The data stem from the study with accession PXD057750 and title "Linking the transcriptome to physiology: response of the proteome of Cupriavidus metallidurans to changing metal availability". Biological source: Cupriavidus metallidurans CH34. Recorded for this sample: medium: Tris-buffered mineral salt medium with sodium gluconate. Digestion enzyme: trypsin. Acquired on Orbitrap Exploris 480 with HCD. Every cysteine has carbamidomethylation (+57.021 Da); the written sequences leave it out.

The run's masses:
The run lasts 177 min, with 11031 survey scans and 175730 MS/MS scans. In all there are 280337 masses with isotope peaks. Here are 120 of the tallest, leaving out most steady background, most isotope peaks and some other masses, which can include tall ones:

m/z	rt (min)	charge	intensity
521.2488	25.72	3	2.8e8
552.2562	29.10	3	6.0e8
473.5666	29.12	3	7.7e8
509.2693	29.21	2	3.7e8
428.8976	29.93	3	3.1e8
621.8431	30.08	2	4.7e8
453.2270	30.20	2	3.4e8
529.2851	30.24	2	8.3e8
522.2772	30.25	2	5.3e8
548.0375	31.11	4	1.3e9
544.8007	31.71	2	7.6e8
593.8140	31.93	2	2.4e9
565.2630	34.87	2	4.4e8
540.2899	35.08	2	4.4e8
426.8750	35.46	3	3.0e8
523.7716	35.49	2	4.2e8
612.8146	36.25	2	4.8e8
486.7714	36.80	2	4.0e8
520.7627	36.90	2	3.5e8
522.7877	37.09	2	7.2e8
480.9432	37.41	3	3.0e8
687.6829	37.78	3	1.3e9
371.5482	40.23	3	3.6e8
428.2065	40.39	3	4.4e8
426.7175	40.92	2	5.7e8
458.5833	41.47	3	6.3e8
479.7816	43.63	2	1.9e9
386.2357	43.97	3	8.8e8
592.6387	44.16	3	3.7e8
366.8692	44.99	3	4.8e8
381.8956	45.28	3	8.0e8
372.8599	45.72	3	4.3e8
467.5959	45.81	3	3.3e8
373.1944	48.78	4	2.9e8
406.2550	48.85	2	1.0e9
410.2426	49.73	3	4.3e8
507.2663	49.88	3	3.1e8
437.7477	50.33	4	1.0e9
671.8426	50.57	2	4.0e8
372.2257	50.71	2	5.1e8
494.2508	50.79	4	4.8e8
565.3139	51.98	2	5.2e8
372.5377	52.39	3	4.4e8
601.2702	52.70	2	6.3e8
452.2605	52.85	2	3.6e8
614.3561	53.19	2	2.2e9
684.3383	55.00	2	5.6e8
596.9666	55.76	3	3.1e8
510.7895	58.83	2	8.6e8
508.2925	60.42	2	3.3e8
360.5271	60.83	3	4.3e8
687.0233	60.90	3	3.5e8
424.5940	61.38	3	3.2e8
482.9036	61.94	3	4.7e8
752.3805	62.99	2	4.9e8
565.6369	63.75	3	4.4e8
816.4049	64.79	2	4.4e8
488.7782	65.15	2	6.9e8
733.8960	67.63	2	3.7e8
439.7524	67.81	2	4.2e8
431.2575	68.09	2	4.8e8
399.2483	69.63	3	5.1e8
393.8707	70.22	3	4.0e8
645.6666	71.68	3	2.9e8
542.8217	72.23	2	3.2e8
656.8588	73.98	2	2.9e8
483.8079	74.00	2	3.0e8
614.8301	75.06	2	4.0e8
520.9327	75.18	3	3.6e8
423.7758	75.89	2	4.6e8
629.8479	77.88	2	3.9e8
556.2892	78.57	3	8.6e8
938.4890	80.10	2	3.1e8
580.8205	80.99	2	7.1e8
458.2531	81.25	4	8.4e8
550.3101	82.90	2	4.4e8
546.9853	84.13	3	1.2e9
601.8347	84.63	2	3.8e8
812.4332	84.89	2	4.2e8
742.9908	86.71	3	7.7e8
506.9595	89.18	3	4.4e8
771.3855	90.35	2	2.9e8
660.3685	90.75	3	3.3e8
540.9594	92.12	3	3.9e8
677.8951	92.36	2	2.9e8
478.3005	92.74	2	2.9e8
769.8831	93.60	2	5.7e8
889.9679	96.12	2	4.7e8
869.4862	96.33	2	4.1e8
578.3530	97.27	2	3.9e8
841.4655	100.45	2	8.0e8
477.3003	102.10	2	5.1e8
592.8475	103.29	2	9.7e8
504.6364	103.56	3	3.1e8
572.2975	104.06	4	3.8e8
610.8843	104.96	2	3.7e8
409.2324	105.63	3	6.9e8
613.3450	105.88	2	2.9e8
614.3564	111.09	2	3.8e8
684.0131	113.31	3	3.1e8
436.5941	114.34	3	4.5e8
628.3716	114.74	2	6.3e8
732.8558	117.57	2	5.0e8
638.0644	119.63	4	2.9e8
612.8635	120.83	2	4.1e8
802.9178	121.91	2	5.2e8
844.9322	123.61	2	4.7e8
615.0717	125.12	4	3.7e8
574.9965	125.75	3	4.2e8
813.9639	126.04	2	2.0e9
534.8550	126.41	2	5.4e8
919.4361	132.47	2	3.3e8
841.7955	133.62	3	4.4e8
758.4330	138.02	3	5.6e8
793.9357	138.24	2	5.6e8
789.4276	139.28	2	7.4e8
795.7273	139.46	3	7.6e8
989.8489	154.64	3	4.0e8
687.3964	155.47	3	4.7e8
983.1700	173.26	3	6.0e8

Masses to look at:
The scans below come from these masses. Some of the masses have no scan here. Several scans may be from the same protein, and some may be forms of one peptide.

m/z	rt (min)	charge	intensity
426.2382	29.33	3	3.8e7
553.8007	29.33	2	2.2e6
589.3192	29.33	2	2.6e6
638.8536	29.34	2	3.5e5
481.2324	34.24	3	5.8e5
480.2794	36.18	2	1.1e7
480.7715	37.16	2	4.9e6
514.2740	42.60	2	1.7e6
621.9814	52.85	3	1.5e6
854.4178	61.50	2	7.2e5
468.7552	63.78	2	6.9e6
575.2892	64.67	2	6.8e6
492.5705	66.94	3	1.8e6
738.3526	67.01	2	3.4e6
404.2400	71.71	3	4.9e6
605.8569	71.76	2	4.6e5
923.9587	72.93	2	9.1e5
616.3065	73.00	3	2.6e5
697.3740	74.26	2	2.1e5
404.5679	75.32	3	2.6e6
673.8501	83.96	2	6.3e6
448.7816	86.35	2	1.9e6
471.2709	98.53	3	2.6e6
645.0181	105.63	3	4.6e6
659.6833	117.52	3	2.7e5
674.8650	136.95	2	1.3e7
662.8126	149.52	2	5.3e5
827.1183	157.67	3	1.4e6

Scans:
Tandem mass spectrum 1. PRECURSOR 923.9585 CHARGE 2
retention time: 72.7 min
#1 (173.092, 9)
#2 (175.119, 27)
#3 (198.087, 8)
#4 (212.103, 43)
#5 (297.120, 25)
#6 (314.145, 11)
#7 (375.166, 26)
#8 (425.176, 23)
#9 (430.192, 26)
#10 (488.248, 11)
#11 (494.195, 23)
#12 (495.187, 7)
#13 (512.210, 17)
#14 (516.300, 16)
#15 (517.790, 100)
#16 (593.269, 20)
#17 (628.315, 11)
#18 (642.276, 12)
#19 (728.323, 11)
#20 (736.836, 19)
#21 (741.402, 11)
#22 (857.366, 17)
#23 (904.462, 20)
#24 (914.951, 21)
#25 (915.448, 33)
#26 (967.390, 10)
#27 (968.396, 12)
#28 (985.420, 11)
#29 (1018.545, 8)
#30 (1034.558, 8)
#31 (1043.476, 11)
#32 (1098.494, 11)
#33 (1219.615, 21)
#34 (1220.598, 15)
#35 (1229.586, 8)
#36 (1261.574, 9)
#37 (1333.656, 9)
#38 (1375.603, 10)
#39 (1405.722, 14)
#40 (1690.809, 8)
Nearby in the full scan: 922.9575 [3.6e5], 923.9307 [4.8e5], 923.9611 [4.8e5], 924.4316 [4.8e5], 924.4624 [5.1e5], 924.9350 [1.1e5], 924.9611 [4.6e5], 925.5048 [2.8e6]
Hits: {"(pyro)-QNAQSVSDIYIEANRR": "90%"}
Ions assigned: 175.119 -> y1; 516.300 -> y4; 517.790 -> y8²⁺; 297.120 -> b3; 425.176 -> b4; 512.210 -> b5; 628.315 -> y5-NH3; 741.402 -> y6-NH3; 904.462 -> y7-NH3; 1219.615 -> y10-NH3; 494.195 -> b5-H2O; 495.187 -> b5-NH3; 593.269 -> b6-H2O; 198.087 -> a2; 914.951 -> precursor-H2O²⁺; 915.448 -> precursor-NH3²⁺; 314.145 -> internal-NAQ

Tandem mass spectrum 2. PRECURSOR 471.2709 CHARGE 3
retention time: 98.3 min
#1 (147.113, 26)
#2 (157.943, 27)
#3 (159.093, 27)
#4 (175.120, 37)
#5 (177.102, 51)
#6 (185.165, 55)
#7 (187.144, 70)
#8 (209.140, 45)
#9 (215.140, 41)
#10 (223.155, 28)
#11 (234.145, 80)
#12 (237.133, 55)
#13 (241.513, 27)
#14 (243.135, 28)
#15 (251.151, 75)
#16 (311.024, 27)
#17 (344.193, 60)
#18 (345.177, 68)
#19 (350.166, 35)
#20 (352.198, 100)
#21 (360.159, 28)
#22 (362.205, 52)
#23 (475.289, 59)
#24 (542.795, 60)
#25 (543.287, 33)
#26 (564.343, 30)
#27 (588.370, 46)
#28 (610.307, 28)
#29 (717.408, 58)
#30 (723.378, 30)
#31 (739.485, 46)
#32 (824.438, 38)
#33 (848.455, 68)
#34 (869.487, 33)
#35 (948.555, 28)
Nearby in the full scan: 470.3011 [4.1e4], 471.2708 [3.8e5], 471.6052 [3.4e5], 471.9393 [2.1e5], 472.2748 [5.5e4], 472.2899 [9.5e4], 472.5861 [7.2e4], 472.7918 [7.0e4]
Hits: {"LTLHVMELIQSK": "99%"}
Ions assigned: 147.113 -> y1; 234.145 -> y2; 362.205 -> y3; 475.289 -> y4; 588.370 -> y5; 717.408 -> y6; 848.455 -> y7; 542.795 -> y9²⁺; 215.140 -> b2; 564.343 -> b5; 824.438 -> b7; 344.193 -> y3-H2O; 345.177 -> y3-NH3; 187.144 -> a2; 209.140 -> internal-HV-CO; 223.155 -> internal-LH-CO; 237.133 -> internal-HV; 243.135 -> internal-EL; 251.151 -> internal-LH; 352.198 -> internal-TLH; 360.159 -> internal-VME

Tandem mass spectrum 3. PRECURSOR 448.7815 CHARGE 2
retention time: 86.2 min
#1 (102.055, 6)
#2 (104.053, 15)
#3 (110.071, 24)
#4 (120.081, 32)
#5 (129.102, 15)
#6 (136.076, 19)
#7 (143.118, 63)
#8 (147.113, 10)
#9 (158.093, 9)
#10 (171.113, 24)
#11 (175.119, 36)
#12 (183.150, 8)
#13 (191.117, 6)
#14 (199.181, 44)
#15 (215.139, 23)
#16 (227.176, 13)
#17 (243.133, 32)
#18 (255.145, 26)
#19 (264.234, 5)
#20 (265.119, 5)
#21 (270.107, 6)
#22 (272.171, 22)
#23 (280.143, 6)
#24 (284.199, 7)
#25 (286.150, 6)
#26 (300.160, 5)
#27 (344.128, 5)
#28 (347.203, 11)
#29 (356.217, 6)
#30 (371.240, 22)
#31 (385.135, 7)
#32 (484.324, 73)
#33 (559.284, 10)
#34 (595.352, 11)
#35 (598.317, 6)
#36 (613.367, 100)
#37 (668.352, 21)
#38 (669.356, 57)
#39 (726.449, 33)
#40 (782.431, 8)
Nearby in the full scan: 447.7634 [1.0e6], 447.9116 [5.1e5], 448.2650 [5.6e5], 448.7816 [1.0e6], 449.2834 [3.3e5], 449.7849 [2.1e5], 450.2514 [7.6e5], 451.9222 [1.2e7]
Hits: {"GLIELVPR": "99%"}
Ions assigned: 175.119 -> y1; 272.171 -> y2; 371.240 -> y3; 484.324 -> y4; 613.367 -> y5; 726.449 -> y6; 171.113 -> b2; 284.199 -> b3; 158.093 -> y1-NH3; 255.145 -> y2-NH3; 595.352 -> y5-H2O; 143.118 -> a2; 199.181 -> internal-LI-CO; 215.139 -> internal-IE-CO; 227.176 -> internal-LI; 243.133 -> internal-IE; 356.217 -> internal-LIE; 102.055 -> imm E

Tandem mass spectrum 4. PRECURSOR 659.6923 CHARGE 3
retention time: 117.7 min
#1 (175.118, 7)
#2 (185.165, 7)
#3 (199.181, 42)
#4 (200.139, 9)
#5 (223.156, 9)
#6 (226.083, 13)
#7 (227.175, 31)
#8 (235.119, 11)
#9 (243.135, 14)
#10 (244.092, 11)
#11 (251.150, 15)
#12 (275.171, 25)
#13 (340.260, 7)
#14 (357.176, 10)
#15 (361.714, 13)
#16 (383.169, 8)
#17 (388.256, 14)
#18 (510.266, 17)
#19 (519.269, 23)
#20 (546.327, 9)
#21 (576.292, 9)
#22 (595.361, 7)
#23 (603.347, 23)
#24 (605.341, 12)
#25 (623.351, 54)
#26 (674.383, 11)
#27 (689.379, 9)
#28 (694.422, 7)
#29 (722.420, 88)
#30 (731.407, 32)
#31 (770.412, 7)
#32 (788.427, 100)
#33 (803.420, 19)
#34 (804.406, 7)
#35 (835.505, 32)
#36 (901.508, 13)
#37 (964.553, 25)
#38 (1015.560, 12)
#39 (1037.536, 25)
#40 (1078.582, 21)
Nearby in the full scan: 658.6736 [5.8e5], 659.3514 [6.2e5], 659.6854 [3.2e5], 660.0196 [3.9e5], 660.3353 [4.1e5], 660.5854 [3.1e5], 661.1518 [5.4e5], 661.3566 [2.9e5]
Hits: {"LLLLDGVTDPHNLGACLR": "90%"}
Ions assigned: 175.118 -> y1; 519.269 -> y4; 576.292 -> y5; 689.379 -> y6; 803.420 -> y7; 1037.536 -> y9; 227.175 -> b2; 340.260 -> b3; 199.181 -> a2

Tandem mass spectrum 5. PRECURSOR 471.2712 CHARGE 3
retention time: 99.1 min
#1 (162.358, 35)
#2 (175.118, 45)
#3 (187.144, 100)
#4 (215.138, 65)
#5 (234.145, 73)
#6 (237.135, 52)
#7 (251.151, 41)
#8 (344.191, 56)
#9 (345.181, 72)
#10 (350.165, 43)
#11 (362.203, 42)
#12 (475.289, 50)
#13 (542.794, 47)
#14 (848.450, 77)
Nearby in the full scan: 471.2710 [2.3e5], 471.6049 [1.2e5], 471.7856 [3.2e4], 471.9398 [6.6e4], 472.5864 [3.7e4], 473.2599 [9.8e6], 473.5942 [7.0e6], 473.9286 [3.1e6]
The same precursor as scan 2. The peaks in common include that scan's b2, y2, y3, y4, y7 and y9²⁺.
Hits: {"LTLHVMELIQSK": "99%"}
Ions assigned: 234.145 -> y2; 362.203 -> y3; 475.289 -> y4; 848.450 -> y7; 542.794 -> y9²⁺; 215.138 -> b2; 344.191 -> y3-H2O; 345.181 -> y3-NH3; 187.144 -> a2; 237.135 -> internal-HV; 251.151 -> internal-LH

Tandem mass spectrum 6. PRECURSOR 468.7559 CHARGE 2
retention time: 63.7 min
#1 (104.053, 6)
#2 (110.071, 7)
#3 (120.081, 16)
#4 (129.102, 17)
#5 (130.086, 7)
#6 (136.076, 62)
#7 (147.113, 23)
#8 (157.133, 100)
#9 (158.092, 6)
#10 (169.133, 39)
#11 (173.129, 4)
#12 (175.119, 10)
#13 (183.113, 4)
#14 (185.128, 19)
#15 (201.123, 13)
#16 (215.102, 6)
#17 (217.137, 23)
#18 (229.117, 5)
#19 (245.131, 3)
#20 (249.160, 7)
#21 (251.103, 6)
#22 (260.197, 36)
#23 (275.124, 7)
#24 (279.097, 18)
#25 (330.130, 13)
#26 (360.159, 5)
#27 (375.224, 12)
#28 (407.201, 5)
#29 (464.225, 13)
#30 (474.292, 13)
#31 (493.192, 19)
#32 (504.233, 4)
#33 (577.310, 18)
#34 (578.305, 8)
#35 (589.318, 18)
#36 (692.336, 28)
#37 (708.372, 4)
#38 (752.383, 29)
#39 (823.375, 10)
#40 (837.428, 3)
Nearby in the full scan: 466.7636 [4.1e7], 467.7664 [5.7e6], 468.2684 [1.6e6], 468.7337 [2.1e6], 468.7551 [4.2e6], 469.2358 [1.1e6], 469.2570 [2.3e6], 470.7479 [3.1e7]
Hits: {"ALYDVDLK": "99%"}
Ions assigned: 147.113 -> y1; 260.197 -> y2; 375.224 -> y3; 474.292 -> y4; 589.318 -> y5; 752.383 -> y6; 185.128 -> b2; 129.102 -> y1-H2O; 130.086 -> y1-NH3; 157.133 -> a2; 201.123 -> internal-DL-CO; 215.102 -> internal-DV; 229.117 -> internal-DL; 251.103 -> internal-YD-CO; 279.097 -> internal-YD; 330.130 -> internal-DVD; 493.192 -> internal-YDVD; 136.076 -> imm Y

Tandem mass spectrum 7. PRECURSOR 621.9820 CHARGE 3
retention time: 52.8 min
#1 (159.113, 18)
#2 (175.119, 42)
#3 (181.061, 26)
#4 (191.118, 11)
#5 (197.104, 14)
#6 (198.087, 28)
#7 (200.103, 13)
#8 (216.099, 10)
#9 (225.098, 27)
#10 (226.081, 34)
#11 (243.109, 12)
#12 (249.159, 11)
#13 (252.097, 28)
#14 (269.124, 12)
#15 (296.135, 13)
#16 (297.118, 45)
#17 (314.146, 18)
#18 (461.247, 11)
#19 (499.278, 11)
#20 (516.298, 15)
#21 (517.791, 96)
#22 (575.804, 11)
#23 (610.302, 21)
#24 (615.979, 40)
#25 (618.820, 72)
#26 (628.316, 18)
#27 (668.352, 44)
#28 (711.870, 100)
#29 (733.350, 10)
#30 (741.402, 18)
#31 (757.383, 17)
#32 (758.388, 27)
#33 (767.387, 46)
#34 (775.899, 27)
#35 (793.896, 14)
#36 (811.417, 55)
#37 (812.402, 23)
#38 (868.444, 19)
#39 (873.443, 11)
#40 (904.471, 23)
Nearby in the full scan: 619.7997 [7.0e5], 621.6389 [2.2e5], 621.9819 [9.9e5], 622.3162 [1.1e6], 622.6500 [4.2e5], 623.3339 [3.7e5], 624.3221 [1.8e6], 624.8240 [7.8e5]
Against scan 1, this peptide measures about 17.02 Da heavier. Recurring here: that scan's y1, y4 and y8²⁺. Shifted by that mass: that scan's b3 to 314.146.
Hits: {"QNAQSVSDIYIEANRR": "99%"}
Ions assigned: 175.119 -> y1; 516.298 -> y4; 461.247 -> y7²⁺; 517.791 -> y8²⁺; 618.820 -> y10²⁺; 668.352 -> y11²⁺; 711.870 -> y12²⁺; 775.899 -> y13²⁺; 811.417 -> y14²⁺; 868.444 -> y15²⁺; 243.109 -> b2; 314.146 -> b3; 499.278 -> y4-NH3; 741.402 -> y6-NH3; 904.471 -> y7-NH3; 767.387 -> y13-NH3²⁺; 225.098 -> b2-H2O; 226.081 -> b2-NH3; 296.135 -> b3-H2O; 297.118 -> b3-NH3; 615.979 -> precursor-H2O³⁺; 198.087 -> internal-QS-H2O; 200.103 -> internal-AQ; 216.099 -> internal-QS

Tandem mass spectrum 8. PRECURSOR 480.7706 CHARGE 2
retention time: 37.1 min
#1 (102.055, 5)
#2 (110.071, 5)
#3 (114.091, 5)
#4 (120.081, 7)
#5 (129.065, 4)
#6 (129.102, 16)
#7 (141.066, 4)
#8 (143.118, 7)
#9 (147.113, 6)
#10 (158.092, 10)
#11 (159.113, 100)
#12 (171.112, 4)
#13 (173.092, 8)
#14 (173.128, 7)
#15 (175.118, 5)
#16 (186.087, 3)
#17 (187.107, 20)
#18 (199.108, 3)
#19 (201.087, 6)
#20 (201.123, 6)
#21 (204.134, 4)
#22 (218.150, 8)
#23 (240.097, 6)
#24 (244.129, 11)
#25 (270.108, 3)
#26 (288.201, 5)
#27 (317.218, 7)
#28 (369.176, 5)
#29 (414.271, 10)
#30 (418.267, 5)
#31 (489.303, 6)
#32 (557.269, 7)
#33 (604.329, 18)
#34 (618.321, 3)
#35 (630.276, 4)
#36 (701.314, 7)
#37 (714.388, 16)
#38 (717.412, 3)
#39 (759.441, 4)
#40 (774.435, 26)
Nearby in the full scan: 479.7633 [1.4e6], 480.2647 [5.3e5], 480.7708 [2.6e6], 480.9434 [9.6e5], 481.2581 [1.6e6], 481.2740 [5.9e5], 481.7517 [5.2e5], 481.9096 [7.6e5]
Hits: {"SVGLN(deam)ATVAK": "99%"}
Ions assigned: 147.113 -> y1; 218.150 -> y2; 317.218 -> y3; 418.267 -> y4; 489.303 -> y5; 604.329 -> y6; 717.412 -> y7; 774.435 -> y8; 187.107 -> b2; 244.129 -> b3; 129.102 -> y1-H2O; 201.123 -> y2-NH3; 159.113 -> a2; 143.118 -> internal-GL-CO; 171.112 -> internal-GL; 173.092 -> internal-AT

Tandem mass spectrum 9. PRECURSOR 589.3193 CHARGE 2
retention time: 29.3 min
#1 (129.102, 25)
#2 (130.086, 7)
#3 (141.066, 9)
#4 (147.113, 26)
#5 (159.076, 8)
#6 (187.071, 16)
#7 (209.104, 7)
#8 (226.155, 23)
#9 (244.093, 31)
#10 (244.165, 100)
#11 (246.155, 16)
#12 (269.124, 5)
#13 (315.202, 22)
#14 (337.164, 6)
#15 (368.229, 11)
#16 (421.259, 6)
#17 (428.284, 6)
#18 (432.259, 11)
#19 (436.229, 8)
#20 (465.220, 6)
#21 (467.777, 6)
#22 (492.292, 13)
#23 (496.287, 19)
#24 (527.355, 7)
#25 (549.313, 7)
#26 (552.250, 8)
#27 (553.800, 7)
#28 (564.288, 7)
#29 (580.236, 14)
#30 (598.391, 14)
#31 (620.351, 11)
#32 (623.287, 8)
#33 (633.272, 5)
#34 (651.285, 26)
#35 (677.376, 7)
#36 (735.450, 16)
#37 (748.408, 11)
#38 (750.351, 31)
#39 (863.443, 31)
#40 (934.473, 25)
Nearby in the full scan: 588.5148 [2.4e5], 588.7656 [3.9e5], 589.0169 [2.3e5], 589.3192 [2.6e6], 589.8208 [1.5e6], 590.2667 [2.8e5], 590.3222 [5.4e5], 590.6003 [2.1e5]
Hits: {"ADGAGAHAVIAPK": "99%"}
Ions assigned: 147.113 -> y1; 244.165 -> y2; 315.202 -> y3; 428.284 -> y4; 527.355 -> y5; 598.391 -> y6; 735.450 -> y7; 368.229 -> y7²⁺; 432.259 -> y9²⁺; 467.777 -> y10²⁺; 496.287 -> y11²⁺; 553.800 -> y12²⁺; 187.071 -> b2; 244.093 -> b3; 651.285 -> b8; 750.351 -> b9; 863.443 -> b10; 934.473 -> b11; 129.102 -> y1-H2O; 130.086 -> y1-NH3; 226.155 -> y2-H2O; 633.272 -> b8-H2O; 159.076 -> a2; 623.287 -> a8; 209.104 -> internal-AH; 337.164 -> internal-AGAH

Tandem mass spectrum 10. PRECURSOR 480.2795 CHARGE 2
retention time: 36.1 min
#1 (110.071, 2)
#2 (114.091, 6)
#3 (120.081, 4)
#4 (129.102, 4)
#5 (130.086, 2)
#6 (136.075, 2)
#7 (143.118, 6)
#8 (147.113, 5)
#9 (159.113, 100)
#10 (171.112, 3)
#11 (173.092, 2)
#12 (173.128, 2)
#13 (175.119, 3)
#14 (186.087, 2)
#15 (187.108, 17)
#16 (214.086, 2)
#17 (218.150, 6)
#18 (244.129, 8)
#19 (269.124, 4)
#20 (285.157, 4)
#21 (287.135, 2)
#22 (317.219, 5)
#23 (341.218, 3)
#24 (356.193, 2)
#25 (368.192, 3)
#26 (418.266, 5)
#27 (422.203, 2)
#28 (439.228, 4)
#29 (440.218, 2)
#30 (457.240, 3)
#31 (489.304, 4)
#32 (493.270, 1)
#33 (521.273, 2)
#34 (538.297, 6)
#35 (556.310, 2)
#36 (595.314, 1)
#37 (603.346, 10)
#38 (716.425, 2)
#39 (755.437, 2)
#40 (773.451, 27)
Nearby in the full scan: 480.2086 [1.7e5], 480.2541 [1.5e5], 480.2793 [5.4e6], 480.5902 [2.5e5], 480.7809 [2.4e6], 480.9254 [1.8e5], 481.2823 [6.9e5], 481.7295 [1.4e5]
Relative to scan 8, the neutral mass is about 0.98 Da lighter. Recurring here: scan 8's b2, b3, y1, y2, y3, y4 and y5. Shifted by that mass: that scan's y6 to 603.346, y7 to 716.425, y8 to 773.451.
Hits: {"SVGLNATVAK": "99%"}
Ions assigned: 147.113 -> y1; 218.150 -> y2; 317.219 -> y3; 418.266 -> y4; 489.304 -> y5; 603.346 -> y6; 716.425 -> y7; 773.451 -> y8; 187.108 -> b2; 244.129 -> b3; 129.102 -> y1-H2O; 130.086 -> y1-NH3; 755.437 -> y8-H2O; 159.113 -> a2; 143.118 -> internal-GL-CO; 171.112 -> internal-GL; 173.092 -> internal-AT; 186.087 -> internal-NA; 269.124 -> internal-NAT-H2O; 285.157 -> internal-GLN; 287.135 -> internal-NAT; 356.193 -> internal-GLNA

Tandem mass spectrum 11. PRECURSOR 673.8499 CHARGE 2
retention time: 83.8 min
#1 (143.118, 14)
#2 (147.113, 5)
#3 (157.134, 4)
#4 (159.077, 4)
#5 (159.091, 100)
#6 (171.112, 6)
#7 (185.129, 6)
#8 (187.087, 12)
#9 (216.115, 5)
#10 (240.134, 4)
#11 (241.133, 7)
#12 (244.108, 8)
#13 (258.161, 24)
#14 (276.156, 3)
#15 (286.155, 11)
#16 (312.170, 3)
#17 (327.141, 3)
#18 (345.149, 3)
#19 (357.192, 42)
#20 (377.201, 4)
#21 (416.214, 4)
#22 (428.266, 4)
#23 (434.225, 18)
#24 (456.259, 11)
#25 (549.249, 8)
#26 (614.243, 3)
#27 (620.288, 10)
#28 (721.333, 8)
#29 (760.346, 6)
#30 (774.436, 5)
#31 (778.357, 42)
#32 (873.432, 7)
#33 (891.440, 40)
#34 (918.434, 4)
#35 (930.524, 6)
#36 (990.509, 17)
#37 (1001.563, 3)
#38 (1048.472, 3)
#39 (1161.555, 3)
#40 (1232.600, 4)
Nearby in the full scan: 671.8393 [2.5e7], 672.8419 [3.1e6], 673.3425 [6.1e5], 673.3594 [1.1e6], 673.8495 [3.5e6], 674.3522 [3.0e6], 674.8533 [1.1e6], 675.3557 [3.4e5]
Hits: {"GIWVIGTADGTEK": "99%"}
Ions assigned: 147.113 -> y1; 276.156 -> y2; 377.201 -> y3; 434.225 -> y4; 549.249 -> y5; 620.288 -> y6; 721.333 -> y7; 778.357 -> y8; 891.440 -> y9; 990.509 -> y10; 171.112 -> b2; 357.192 -> b3; 456.259 -> b4; 416.214 -> y4-H2O; 760.346 -> y8-H2O; 873.432 -> y9-H2O; 143.118 -> a2; 428.266 -> a4; 159.077 -> internal-GT; 258.161 -> internal-WV-CO; 286.155 -> internal-WV; 159.091 -> imm W

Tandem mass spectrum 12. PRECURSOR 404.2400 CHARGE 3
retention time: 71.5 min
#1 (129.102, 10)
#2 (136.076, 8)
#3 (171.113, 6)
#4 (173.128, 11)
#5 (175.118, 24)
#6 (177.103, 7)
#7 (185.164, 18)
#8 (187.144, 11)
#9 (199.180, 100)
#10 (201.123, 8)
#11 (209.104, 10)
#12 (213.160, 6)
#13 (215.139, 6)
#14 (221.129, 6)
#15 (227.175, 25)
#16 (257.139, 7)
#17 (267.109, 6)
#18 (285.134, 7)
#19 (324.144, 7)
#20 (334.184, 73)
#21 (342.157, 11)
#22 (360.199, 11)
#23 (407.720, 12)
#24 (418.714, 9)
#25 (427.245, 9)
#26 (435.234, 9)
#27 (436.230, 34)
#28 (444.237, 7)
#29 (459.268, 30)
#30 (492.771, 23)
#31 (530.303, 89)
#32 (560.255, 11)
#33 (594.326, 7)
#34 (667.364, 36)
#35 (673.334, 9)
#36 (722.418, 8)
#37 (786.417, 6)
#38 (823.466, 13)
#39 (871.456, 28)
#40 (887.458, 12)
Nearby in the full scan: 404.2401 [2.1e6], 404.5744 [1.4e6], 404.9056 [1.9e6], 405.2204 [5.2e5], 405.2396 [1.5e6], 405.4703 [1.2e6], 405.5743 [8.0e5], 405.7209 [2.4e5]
Hits: {"LLIGFHAVNAR": "99%"}
Ions assigned: 175.118 -> y1; 360.199 -> y3; 459.268 -> y4; 530.303 -> y5; 667.364 -> y6; 334.184 -> y6²⁺; 407.720 -> y7²⁺; 871.456 -> y8; 436.230 -> y8²⁺; 492.771 -> y9²⁺; 227.175 -> b2; 257.139 -> y5-NH3²⁺; 199.180 -> a2; 171.113 -> internal-IG; 209.104 -> internal-HA; 285.134 -> internal-FH; 342.157 -> internal-GFH

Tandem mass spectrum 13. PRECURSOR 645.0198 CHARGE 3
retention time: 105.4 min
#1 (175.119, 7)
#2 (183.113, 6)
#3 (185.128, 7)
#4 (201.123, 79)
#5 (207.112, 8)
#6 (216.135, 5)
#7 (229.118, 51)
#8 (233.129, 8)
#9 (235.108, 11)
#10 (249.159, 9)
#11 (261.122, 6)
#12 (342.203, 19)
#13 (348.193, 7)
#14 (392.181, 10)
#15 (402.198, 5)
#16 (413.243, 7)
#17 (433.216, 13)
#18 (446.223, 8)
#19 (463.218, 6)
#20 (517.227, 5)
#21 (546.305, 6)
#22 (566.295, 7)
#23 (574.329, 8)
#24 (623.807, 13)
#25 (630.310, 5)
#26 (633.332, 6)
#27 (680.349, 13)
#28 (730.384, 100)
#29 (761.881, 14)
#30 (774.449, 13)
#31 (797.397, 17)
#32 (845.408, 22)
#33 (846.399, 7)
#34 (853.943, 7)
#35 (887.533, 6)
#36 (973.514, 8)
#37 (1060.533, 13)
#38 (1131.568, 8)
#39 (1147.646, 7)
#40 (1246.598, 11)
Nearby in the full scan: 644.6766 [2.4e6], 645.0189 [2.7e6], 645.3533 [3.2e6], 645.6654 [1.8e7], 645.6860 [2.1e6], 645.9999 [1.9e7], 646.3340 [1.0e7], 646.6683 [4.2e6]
Hits: {"VASGAAETVPYITVTNLAR": "90%"}
Ions assigned: 175.119 -> y1; 574.329 -> y5; 774.449 -> y7; 887.533 -> y8; 1147.646 -> y10; 730.384 -> y13-NH3²⁺
Further peaks fit a co-eluting peptide: DLLAYLDASKDPSLGNSR, charge 3, m/z 645.67; its peaks: 229.118 -> b2; 342.203 -> b3; 413.243 -> b4; 433.216 -> y4; 633.332 -> y6; 845.408 -> y8; 1060.533 -> y10; 1131.568 -> y11; 1246.598 -> y12

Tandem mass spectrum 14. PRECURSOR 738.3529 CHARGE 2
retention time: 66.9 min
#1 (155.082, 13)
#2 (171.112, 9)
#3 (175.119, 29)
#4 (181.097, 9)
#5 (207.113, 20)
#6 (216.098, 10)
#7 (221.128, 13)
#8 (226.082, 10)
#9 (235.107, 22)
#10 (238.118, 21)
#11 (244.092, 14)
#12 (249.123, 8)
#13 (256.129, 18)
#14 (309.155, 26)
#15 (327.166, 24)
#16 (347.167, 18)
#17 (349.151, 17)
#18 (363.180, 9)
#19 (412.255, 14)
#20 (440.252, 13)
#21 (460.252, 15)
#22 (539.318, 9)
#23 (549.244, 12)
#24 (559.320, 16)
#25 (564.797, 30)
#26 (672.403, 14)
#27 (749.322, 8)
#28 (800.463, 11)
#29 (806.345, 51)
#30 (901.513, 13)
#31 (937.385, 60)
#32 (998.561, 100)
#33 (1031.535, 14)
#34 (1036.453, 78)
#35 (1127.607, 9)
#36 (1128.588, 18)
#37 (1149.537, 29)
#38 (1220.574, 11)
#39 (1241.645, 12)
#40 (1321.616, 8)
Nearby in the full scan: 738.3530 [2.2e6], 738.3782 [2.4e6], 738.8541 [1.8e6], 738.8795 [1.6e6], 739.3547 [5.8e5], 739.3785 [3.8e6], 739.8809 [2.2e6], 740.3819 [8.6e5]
Hits: {"GPTAIVMGAEGEGMR": "99%"}
Ions assigned: 175.119 -> y1; 363.180 -> y3; 549.244 -> y5; 749.322 -> y7; 806.345 -> y8; 937.385 -> y9; 1036.453 -> y10; 1149.537 -> y11; 1220.574 -> y12; 1321.616 -> y13; 155.082 -> b2; 256.129 -> b3; 327.166 -> b4; 440.252 -> b5; 539.318 -> b6; 238.118 -> b3-H2O; 309.155 -> b4-H2O; 412.255 -> a5; 226.082 -> internal-GEG-H2O; 244.092 -> internal-GEG
Further peaks fit a co-eluting peptide: YANEPTQLVIGDR, charge 2, m/z 738.38; its peaks: 235.107 -> b2; 347.167 -> y3; 349.151 -> b3; 460.252 -> y4; 559.320 -> y5; 672.403 -> y6; 800.463 -> y7; 901.513 -> y8; 998.561 -> y9; 1127.607 -> y10; 1241.645 -> y11

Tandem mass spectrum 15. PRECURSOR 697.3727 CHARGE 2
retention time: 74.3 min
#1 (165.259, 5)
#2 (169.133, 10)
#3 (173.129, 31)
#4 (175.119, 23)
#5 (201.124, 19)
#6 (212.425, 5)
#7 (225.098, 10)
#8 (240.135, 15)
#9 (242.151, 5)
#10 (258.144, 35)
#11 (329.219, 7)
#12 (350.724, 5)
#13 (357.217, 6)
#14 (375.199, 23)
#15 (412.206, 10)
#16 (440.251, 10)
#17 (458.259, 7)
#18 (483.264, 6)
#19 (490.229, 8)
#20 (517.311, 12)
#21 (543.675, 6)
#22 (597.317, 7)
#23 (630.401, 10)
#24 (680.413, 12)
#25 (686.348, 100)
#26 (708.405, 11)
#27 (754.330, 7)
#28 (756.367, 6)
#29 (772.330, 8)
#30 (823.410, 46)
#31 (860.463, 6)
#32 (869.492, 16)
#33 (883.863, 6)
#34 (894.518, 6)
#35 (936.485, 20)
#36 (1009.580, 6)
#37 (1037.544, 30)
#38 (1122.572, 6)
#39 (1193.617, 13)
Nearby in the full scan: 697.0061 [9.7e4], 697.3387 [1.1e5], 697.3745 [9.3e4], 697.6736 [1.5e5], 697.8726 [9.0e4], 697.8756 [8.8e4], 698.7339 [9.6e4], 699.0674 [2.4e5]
Hits: {"SLGVTLHPVDAER": "99%"}
Ions assigned: 175.119 -> y1; 375.199 -> y3; 490.229 -> y4; 686.348 -> y6; 823.410 -> y7; 412.206 -> y7²⁺; 936.485 -> y8; 1037.544 -> y9; 1193.617 -> y11; 597.317 -> y11²⁺; 201.124 -> b2; 258.144 -> b3; 357.217 -> b4; 458.259 -> b5; 708.405 -> b7; 240.135 -> b3-H2O; 440.251 -> b5-H2O; 173.129 -> a2; 329.219 -> a4; 680.413 -> a7

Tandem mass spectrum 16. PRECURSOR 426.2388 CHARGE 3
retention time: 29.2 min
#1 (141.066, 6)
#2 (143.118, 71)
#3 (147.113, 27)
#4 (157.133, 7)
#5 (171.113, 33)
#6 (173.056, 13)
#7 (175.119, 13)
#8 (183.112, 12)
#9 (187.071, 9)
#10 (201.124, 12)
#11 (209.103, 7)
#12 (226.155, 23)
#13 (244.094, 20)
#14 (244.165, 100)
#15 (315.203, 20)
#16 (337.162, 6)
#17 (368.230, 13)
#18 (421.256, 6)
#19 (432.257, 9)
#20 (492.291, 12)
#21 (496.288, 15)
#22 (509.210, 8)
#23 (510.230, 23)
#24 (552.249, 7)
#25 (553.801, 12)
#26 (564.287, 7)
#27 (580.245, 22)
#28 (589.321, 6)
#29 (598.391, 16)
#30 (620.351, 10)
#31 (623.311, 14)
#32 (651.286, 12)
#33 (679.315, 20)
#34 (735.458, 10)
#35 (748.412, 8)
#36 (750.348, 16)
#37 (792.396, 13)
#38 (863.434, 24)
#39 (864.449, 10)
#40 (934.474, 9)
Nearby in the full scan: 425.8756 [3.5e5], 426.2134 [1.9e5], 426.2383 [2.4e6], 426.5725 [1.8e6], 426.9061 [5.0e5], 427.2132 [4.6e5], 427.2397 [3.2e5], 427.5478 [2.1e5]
Relative to scan 9, this peptide measures about 99.07 Da heavier. The two peak together, so the shorter may have broken off the longer in the ion source. The peaks in common include scan 9's y2, y3, y6, y7, y7²⁺, y9²⁺, y11²⁺ and y12²⁺. Moved by the same mass: scan 9's b8 to 750.348 (b9 here).
Hits: {"VADGAGAHAVIAPK": "99%"}
Ions assigned: 147.113 -> y1; 244.165 -> y2; 315.203 -> y3; 598.391 -> y6; 735.458 -> y7; 368.230 -> y7²⁺; 432.257 -> y9²⁺; 496.288 -> y11²⁺; 553.801 -> y12²⁺; 589.321 -> y13²⁺; 171.113 -> b2; 679.315 -> b8; 750.348 -> b9; 226.155 -> y2-H2O; 143.118 -> a2; 173.056 -> internal-DG; 187.071 -> internal-AD; 209.103 -> internal-AH; 244.094 -> internal-ADG; 337.162 -> internal-AGAH; 421.256 -> internal-HAVI

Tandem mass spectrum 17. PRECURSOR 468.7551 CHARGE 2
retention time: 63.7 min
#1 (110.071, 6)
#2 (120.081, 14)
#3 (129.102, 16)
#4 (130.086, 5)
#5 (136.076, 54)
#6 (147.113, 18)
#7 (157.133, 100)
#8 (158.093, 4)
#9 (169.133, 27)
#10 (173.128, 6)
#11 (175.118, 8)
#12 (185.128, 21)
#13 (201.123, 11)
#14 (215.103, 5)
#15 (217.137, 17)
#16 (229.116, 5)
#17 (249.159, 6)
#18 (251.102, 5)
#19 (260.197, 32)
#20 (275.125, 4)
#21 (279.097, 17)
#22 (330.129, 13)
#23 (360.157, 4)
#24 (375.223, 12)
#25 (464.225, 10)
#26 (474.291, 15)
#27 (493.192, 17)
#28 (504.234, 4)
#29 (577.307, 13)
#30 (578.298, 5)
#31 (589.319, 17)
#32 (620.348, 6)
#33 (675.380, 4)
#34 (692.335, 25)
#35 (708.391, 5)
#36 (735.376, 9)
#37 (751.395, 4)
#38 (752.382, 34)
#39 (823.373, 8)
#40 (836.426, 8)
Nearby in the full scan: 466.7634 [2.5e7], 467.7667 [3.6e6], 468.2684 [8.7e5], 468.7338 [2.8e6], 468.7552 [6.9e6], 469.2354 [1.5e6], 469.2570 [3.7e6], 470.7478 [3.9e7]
The same precursor as scan 6 and at about the same time. The peaks in common include that scan's b2, y1, y2, y3, y4, y5 and y6.
Hits: {"ALYDVDLK": "99%"}
Ions assigned: 147.113 -> y1; 260.197 -> y2; 375.223 -> y3; 474.291 -> y4; 589.319 -> y5; 752.382 -> y6; 185.128 -> b2; 129.102 -> y1-H2O; 130.086 -> y1-NH3; 157.133 -> a2; 201.123 -> internal-DL-CO; 215.103 -> internal-DV; 229.116 -> internal-DL; 251.102 -> internal-YD-CO; 279.097 -> internal-YD; 330.129 -> internal-DVD; 493.192 -> internal-YDVD; 136.076 -> imm Y

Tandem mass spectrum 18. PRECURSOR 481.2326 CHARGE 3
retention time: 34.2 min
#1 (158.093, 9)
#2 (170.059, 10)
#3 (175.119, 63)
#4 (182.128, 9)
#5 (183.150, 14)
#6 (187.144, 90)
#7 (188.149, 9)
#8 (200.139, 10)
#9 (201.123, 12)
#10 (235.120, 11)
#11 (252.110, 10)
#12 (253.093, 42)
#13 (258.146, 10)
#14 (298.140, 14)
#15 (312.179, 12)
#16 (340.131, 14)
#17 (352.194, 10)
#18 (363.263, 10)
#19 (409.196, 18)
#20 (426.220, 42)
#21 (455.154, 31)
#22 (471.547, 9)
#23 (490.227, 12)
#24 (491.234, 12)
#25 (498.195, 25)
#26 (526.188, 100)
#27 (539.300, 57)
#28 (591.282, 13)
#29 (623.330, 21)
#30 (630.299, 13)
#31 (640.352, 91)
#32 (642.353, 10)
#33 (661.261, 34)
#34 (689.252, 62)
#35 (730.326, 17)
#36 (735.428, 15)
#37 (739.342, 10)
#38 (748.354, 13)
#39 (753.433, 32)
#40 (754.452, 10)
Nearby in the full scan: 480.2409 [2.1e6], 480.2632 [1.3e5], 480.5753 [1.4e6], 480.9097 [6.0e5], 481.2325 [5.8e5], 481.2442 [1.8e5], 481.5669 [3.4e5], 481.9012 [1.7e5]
Hits: {"HDSDAYLTLNHR": "99%"}
Ions assigned: 175.119 -> y1; 312.179 -> y2; 426.220 -> y3; 539.300 -> y4; 640.352 -> y5; 753.433 -> y6; 253.093 -> b2; 455.154 -> b4; 526.188 -> b5; 689.252 -> b6; 158.093 -> y1-NH3; 409.196 -> y3-NH3; 623.330 -> y5-NH3; 735.428 -> y6-H2O; 498.195 -> a5; 661.261 -> a6; 252.110 -> internal-NH

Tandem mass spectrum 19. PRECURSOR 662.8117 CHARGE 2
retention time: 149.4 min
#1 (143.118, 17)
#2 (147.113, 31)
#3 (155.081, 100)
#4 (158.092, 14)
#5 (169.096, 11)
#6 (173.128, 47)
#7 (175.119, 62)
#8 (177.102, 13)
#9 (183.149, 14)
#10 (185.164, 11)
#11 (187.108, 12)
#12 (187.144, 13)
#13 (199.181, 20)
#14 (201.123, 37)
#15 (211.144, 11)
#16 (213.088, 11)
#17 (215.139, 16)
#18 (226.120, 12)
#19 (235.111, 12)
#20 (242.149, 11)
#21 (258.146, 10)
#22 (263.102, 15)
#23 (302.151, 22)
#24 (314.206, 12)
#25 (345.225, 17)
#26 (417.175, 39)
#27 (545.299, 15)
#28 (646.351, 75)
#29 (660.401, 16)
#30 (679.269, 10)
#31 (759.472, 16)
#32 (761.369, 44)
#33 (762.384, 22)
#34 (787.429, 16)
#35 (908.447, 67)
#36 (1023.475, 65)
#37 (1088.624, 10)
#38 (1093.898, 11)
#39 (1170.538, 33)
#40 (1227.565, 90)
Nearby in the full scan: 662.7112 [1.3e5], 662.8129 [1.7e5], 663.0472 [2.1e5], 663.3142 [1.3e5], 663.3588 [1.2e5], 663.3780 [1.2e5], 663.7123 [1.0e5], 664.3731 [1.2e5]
Hits: no peptide assigned

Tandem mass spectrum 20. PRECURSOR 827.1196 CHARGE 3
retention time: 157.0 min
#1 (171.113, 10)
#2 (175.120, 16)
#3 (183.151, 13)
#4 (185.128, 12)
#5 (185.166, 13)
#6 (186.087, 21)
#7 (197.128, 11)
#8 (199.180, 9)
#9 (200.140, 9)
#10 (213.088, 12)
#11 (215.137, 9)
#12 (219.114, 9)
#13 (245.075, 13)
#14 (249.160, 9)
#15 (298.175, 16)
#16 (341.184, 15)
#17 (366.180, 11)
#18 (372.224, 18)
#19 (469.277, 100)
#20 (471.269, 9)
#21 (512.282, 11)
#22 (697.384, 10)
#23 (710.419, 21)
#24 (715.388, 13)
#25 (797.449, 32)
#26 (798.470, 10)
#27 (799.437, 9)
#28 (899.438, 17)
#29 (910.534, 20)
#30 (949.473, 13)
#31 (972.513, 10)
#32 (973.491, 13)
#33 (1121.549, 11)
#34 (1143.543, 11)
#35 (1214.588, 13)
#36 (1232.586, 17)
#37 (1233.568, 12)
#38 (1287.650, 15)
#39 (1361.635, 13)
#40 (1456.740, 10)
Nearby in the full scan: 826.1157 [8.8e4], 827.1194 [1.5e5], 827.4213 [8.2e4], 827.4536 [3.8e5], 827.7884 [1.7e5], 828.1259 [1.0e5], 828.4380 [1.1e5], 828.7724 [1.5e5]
Hits: {"TTIASQIGQQLADEIISGALPPGAK": "90%"}
Ions assigned: 372.224 -> y4; 469.277 -> y5; 710.419 -> y8; 797.449 -> y9; 910.534 -> y10; 1456.740 -> b14; 200.140 -> y2-H2O; 298.175 -> b3-H2O; 697.384 -> b7-H2O

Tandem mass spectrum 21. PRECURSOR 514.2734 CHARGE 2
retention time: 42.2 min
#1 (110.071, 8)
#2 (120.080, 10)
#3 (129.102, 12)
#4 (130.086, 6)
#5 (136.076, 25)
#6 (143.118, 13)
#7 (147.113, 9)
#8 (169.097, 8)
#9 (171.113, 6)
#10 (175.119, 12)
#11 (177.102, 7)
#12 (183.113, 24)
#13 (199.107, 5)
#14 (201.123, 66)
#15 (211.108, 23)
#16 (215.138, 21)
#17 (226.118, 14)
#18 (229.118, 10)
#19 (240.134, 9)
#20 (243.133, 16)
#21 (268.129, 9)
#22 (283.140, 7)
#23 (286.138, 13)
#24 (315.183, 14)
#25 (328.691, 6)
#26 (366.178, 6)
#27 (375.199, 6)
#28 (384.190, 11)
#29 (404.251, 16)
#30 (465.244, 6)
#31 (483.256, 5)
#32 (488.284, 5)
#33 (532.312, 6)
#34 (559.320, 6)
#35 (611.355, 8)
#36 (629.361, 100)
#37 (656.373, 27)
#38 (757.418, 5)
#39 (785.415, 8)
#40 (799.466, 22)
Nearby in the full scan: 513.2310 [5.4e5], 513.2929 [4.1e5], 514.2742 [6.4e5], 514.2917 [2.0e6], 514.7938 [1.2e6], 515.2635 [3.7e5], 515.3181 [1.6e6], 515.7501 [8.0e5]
Hits: {"LEEPALAER": "99%"}
Ions assigned: 175.119 -> y1; 375.199 -> y3; 488.284 -> y4; 559.320 -> y5; 656.373 -> y6; 328.691 -> y6²⁺; 785.415 -> y7; 243.133 -> b2; 215.138 -> a2
Further peaks fit a co-eluting peptide: EVGLPQGTVK, charge 2, m/z 514.29; its peaks: 147.113 -> y1; 229.118 -> b2; 286.138 -> b3; 404.251 -> y4; 532.312 -> y5; 629.361 -> y6; 799.466 -> y8

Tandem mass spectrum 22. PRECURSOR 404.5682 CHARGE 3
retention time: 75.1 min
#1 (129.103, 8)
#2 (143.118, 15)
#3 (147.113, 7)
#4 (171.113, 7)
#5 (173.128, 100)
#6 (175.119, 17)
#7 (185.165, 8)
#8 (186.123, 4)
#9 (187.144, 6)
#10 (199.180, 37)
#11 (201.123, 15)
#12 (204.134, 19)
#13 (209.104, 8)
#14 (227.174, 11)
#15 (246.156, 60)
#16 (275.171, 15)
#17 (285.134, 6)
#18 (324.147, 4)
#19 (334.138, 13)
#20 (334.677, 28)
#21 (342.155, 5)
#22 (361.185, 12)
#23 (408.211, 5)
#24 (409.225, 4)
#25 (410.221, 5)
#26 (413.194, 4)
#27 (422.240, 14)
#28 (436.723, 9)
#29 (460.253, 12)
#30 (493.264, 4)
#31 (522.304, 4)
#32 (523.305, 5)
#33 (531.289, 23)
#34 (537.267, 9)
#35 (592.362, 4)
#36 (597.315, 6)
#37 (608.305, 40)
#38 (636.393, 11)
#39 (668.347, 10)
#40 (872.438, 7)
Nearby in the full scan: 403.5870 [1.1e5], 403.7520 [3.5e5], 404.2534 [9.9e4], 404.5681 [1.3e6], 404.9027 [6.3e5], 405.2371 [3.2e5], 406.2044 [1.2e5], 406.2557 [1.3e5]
Compared with scan 12, this peptide measures about 0.98 Da heavier. The peaks in common include that scan's b2 and y1. Moved by the same mass, divided by the ion's charge: that scan's y3 to 361.185, y4 to 460.253, y5 to 531.289, y6 to 668.347, y6²⁺ to 334.677.
Hits: {"LLIGFHAVN(deam)AR": "99%"}
Ions assigned: 175.119 -> y1; 246.156 -> y2; 361.185 -> y3; 460.253 -> y4; 531.289 -> y5; 668.347 -> y6; 334.677 -> y6²⁺; 408.211 -> y7²⁺; 872.438 -> y8; 436.723 -> y8²⁺; 493.264 -> y9²⁺; 227.174 -> b2; 199.180 -> a2; 143.118 -> internal-IG-CO; 171.113 -> internal-IG; 209.104 -> internal-HA; 285.134 -> internal-FH; 342.155 -> internal-GFH; 413.194 -> internal-GFHA

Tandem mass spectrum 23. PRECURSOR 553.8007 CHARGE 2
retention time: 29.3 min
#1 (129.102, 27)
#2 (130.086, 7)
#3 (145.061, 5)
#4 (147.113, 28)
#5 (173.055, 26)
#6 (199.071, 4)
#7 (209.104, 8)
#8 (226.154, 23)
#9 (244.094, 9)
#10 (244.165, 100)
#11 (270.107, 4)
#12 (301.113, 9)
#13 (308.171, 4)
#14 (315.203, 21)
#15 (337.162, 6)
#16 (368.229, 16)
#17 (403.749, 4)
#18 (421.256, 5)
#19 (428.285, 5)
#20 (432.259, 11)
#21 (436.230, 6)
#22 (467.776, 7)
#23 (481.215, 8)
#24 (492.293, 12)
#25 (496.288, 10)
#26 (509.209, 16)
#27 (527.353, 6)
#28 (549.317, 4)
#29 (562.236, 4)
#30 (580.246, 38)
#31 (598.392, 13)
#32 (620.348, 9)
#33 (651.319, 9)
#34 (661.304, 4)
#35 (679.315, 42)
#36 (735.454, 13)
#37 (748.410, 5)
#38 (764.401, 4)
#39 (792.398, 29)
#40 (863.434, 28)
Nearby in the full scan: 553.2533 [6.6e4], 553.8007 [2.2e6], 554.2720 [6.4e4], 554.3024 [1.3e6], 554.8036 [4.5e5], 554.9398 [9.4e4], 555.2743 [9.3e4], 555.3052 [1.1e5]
Against scan 9, the neutral mass is about 71.04 Da lighter. The two peak together, so the shorter may have broken off the longer in the ion source. Recurring here: scan 9's y4, y5, y6, y7, y7²⁺, y9²⁺, y10²⁺ and y11²⁺. Shifted by that mass: that scan's b3 to 173.055 (b2 here), b8 to 580.246 (b7 here), b9 to 679.315 (b8 here), b10 to 792.398 (b9 here), b11 to 863.434 (b10 here).
Hits: {"DGAGAHAVIAPK": "99%"}
Ions assigned: 147.113 -> y1; 244.165 -> y2; 315.203 -> y3; 428.285 -> y4; 527.353 -> y5; 598.392 -> y6; 735.454 -> y7; 368.229 -> y7²⁺; 403.749 -> y8²⁺; 432.259 -> y9²⁺; 467.776 -> y10²⁺; 496.288 -> y11²⁺; 173.055 -> b2; 244.094 -> b3; 301.113 -> b4; 509.209 -> b6; 580.246 -> b7; 679.315 -> b8; 792.398 -> b9; 863.434 -> b10; 129.102 -> y1-H2O; 130.086 -> y1-NH3; 226.154 -> y2-H2O; 562.236 -> b7-H2O; 661.304 -> b8-H2O; 145.061 -> a2; 481.215 -> a6; 651.319 -> a8; 764.401 -> a9; 209.104 -> internal-AH; 308.171 -> internal-HAV; 337.162 -> internal-AGAH; 421.256 -> internal-HAVI

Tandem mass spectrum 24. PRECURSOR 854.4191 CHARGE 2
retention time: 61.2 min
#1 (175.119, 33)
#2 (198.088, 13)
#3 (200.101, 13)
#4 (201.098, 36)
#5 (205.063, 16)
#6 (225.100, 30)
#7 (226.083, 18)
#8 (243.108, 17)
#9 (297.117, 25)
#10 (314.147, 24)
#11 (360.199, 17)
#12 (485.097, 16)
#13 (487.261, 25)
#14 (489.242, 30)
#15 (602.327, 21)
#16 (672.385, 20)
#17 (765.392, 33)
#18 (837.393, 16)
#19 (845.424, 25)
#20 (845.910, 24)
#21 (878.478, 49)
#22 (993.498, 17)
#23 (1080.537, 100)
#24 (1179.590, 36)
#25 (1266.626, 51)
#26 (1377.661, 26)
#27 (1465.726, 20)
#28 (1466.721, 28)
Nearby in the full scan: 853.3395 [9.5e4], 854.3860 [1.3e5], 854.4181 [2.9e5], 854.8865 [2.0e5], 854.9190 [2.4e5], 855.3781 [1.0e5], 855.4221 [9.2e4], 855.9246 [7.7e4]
Compared with scan 7, this peptide measures about 156.10 Da lighter. Shared peaks include that scan's b2, b3 and y1. Moved by the same mass: that scan's y4 to 360.199 (y3 here).
Hits: {"QNAQSVSDIYIEANR": "99%"}
Ions assigned: 175.119 -> y1; 360.199 -> y3; 489.242 -> y4; 602.327 -> y5; 765.392 -> y6; 878.478 -> y7; 993.498 -> y8; 1080.537 -> y9; 1179.590 -> y10; 1266.626 -> y11; 1465.726 -> y13; 243.108 -> b2; 314.147 -> b3; 1377.661 -> y12-NH3; 225.100 -> b2-H2O; 226.083 -> b2-NH3; 297.117 -> b3-NH3; 845.424 -> precursor-H2O²⁺; 845.910 -> precursor-NH3²⁺; 200.101 -> internal-AQ; 1466.721 -> y13 isotope

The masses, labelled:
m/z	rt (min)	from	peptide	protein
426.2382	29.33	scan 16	VADGAGAHAVIAPK	rlmB
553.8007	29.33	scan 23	DGAGAHAVIAPK	rlmB
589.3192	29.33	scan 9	ADGAGAHAVIAPK	rlmB
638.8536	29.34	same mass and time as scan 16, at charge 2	VADGAGAHAVIAPK	rlmB
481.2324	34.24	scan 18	HDSDAYLTLNHR	Transcriptional regulator, GntR family (Q1LCQ4)
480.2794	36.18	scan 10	SVGLNATVAK	rlmB
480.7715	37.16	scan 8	SVGLN(deam)ATVAK	rlmB
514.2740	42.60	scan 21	LEEPALAER	Transcriptional regulator, GntR family (Q1LCQ4)
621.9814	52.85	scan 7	QNAQSVSDIYIEANRR	rlmB
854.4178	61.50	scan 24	QNAQSVSDIYIEANR	rlmB
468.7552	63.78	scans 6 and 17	ALYDVDLK	rlmB
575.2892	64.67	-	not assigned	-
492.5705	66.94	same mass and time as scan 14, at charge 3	GPTAIVMGAEGEGMR	rlmB
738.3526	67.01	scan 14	GPTAIVMGAEGEGMR	rlmB
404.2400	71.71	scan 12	LLIGFHAVNAR	rlmB
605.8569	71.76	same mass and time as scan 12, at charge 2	LLIGFHAVNAR	rlmB
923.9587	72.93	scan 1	(pyro)-QNAQSVSDIYIEANRR	rlmB
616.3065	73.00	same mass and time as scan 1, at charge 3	(pyro)-QNAQSVSDIYIEANRR	rlmB
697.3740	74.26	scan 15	SLGVTLHPVDAER	rlmB
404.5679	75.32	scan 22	LLIGFHAVN(deam)AR	rlmB
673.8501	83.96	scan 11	GIWVIGTADGTEK	rlmB
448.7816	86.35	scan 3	GLIELVPR	Transcriptional regulator, GntR family (Q1LCQ4)
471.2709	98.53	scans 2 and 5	LTLHVMELIQSK	Transcriptional regulator, GntR family (Q1LCQ4)
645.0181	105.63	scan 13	VASGAAETVPYITVTNLAR	rlmB
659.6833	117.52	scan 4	LLLLDGVTDPHNLGACLR	rlmB
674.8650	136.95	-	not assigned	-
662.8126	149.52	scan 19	not assigned	-
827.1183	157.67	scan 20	TTIASQIGQQLADEIISGALPPGAK	Transcriptional regulator, GntR family (Q1LCQ4)

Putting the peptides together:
- Scans 1, 4, 6, 7, 8, 9, 10, 11, 12, 13, 14, 15, 16, 17, 22, 23 and 24: 13 peptides of 23S rRNA (guanosine-2'-O-)-methyltransferase RlmB (rlmB, Q1LLK6). These scans cover residues 6-16, 19-34, 47-59, 98-129, 132-160 and 169-204 of its 247 residues.
- Scans 2, 3, 5, 18, 20 and 21: 5 peptides of Transcriptional regulator, GntR family (Rmet_5213, Q1LCQ4). These scans cover residues 2-35, 54-61, 118-129 and 201-212 of its 221 residues.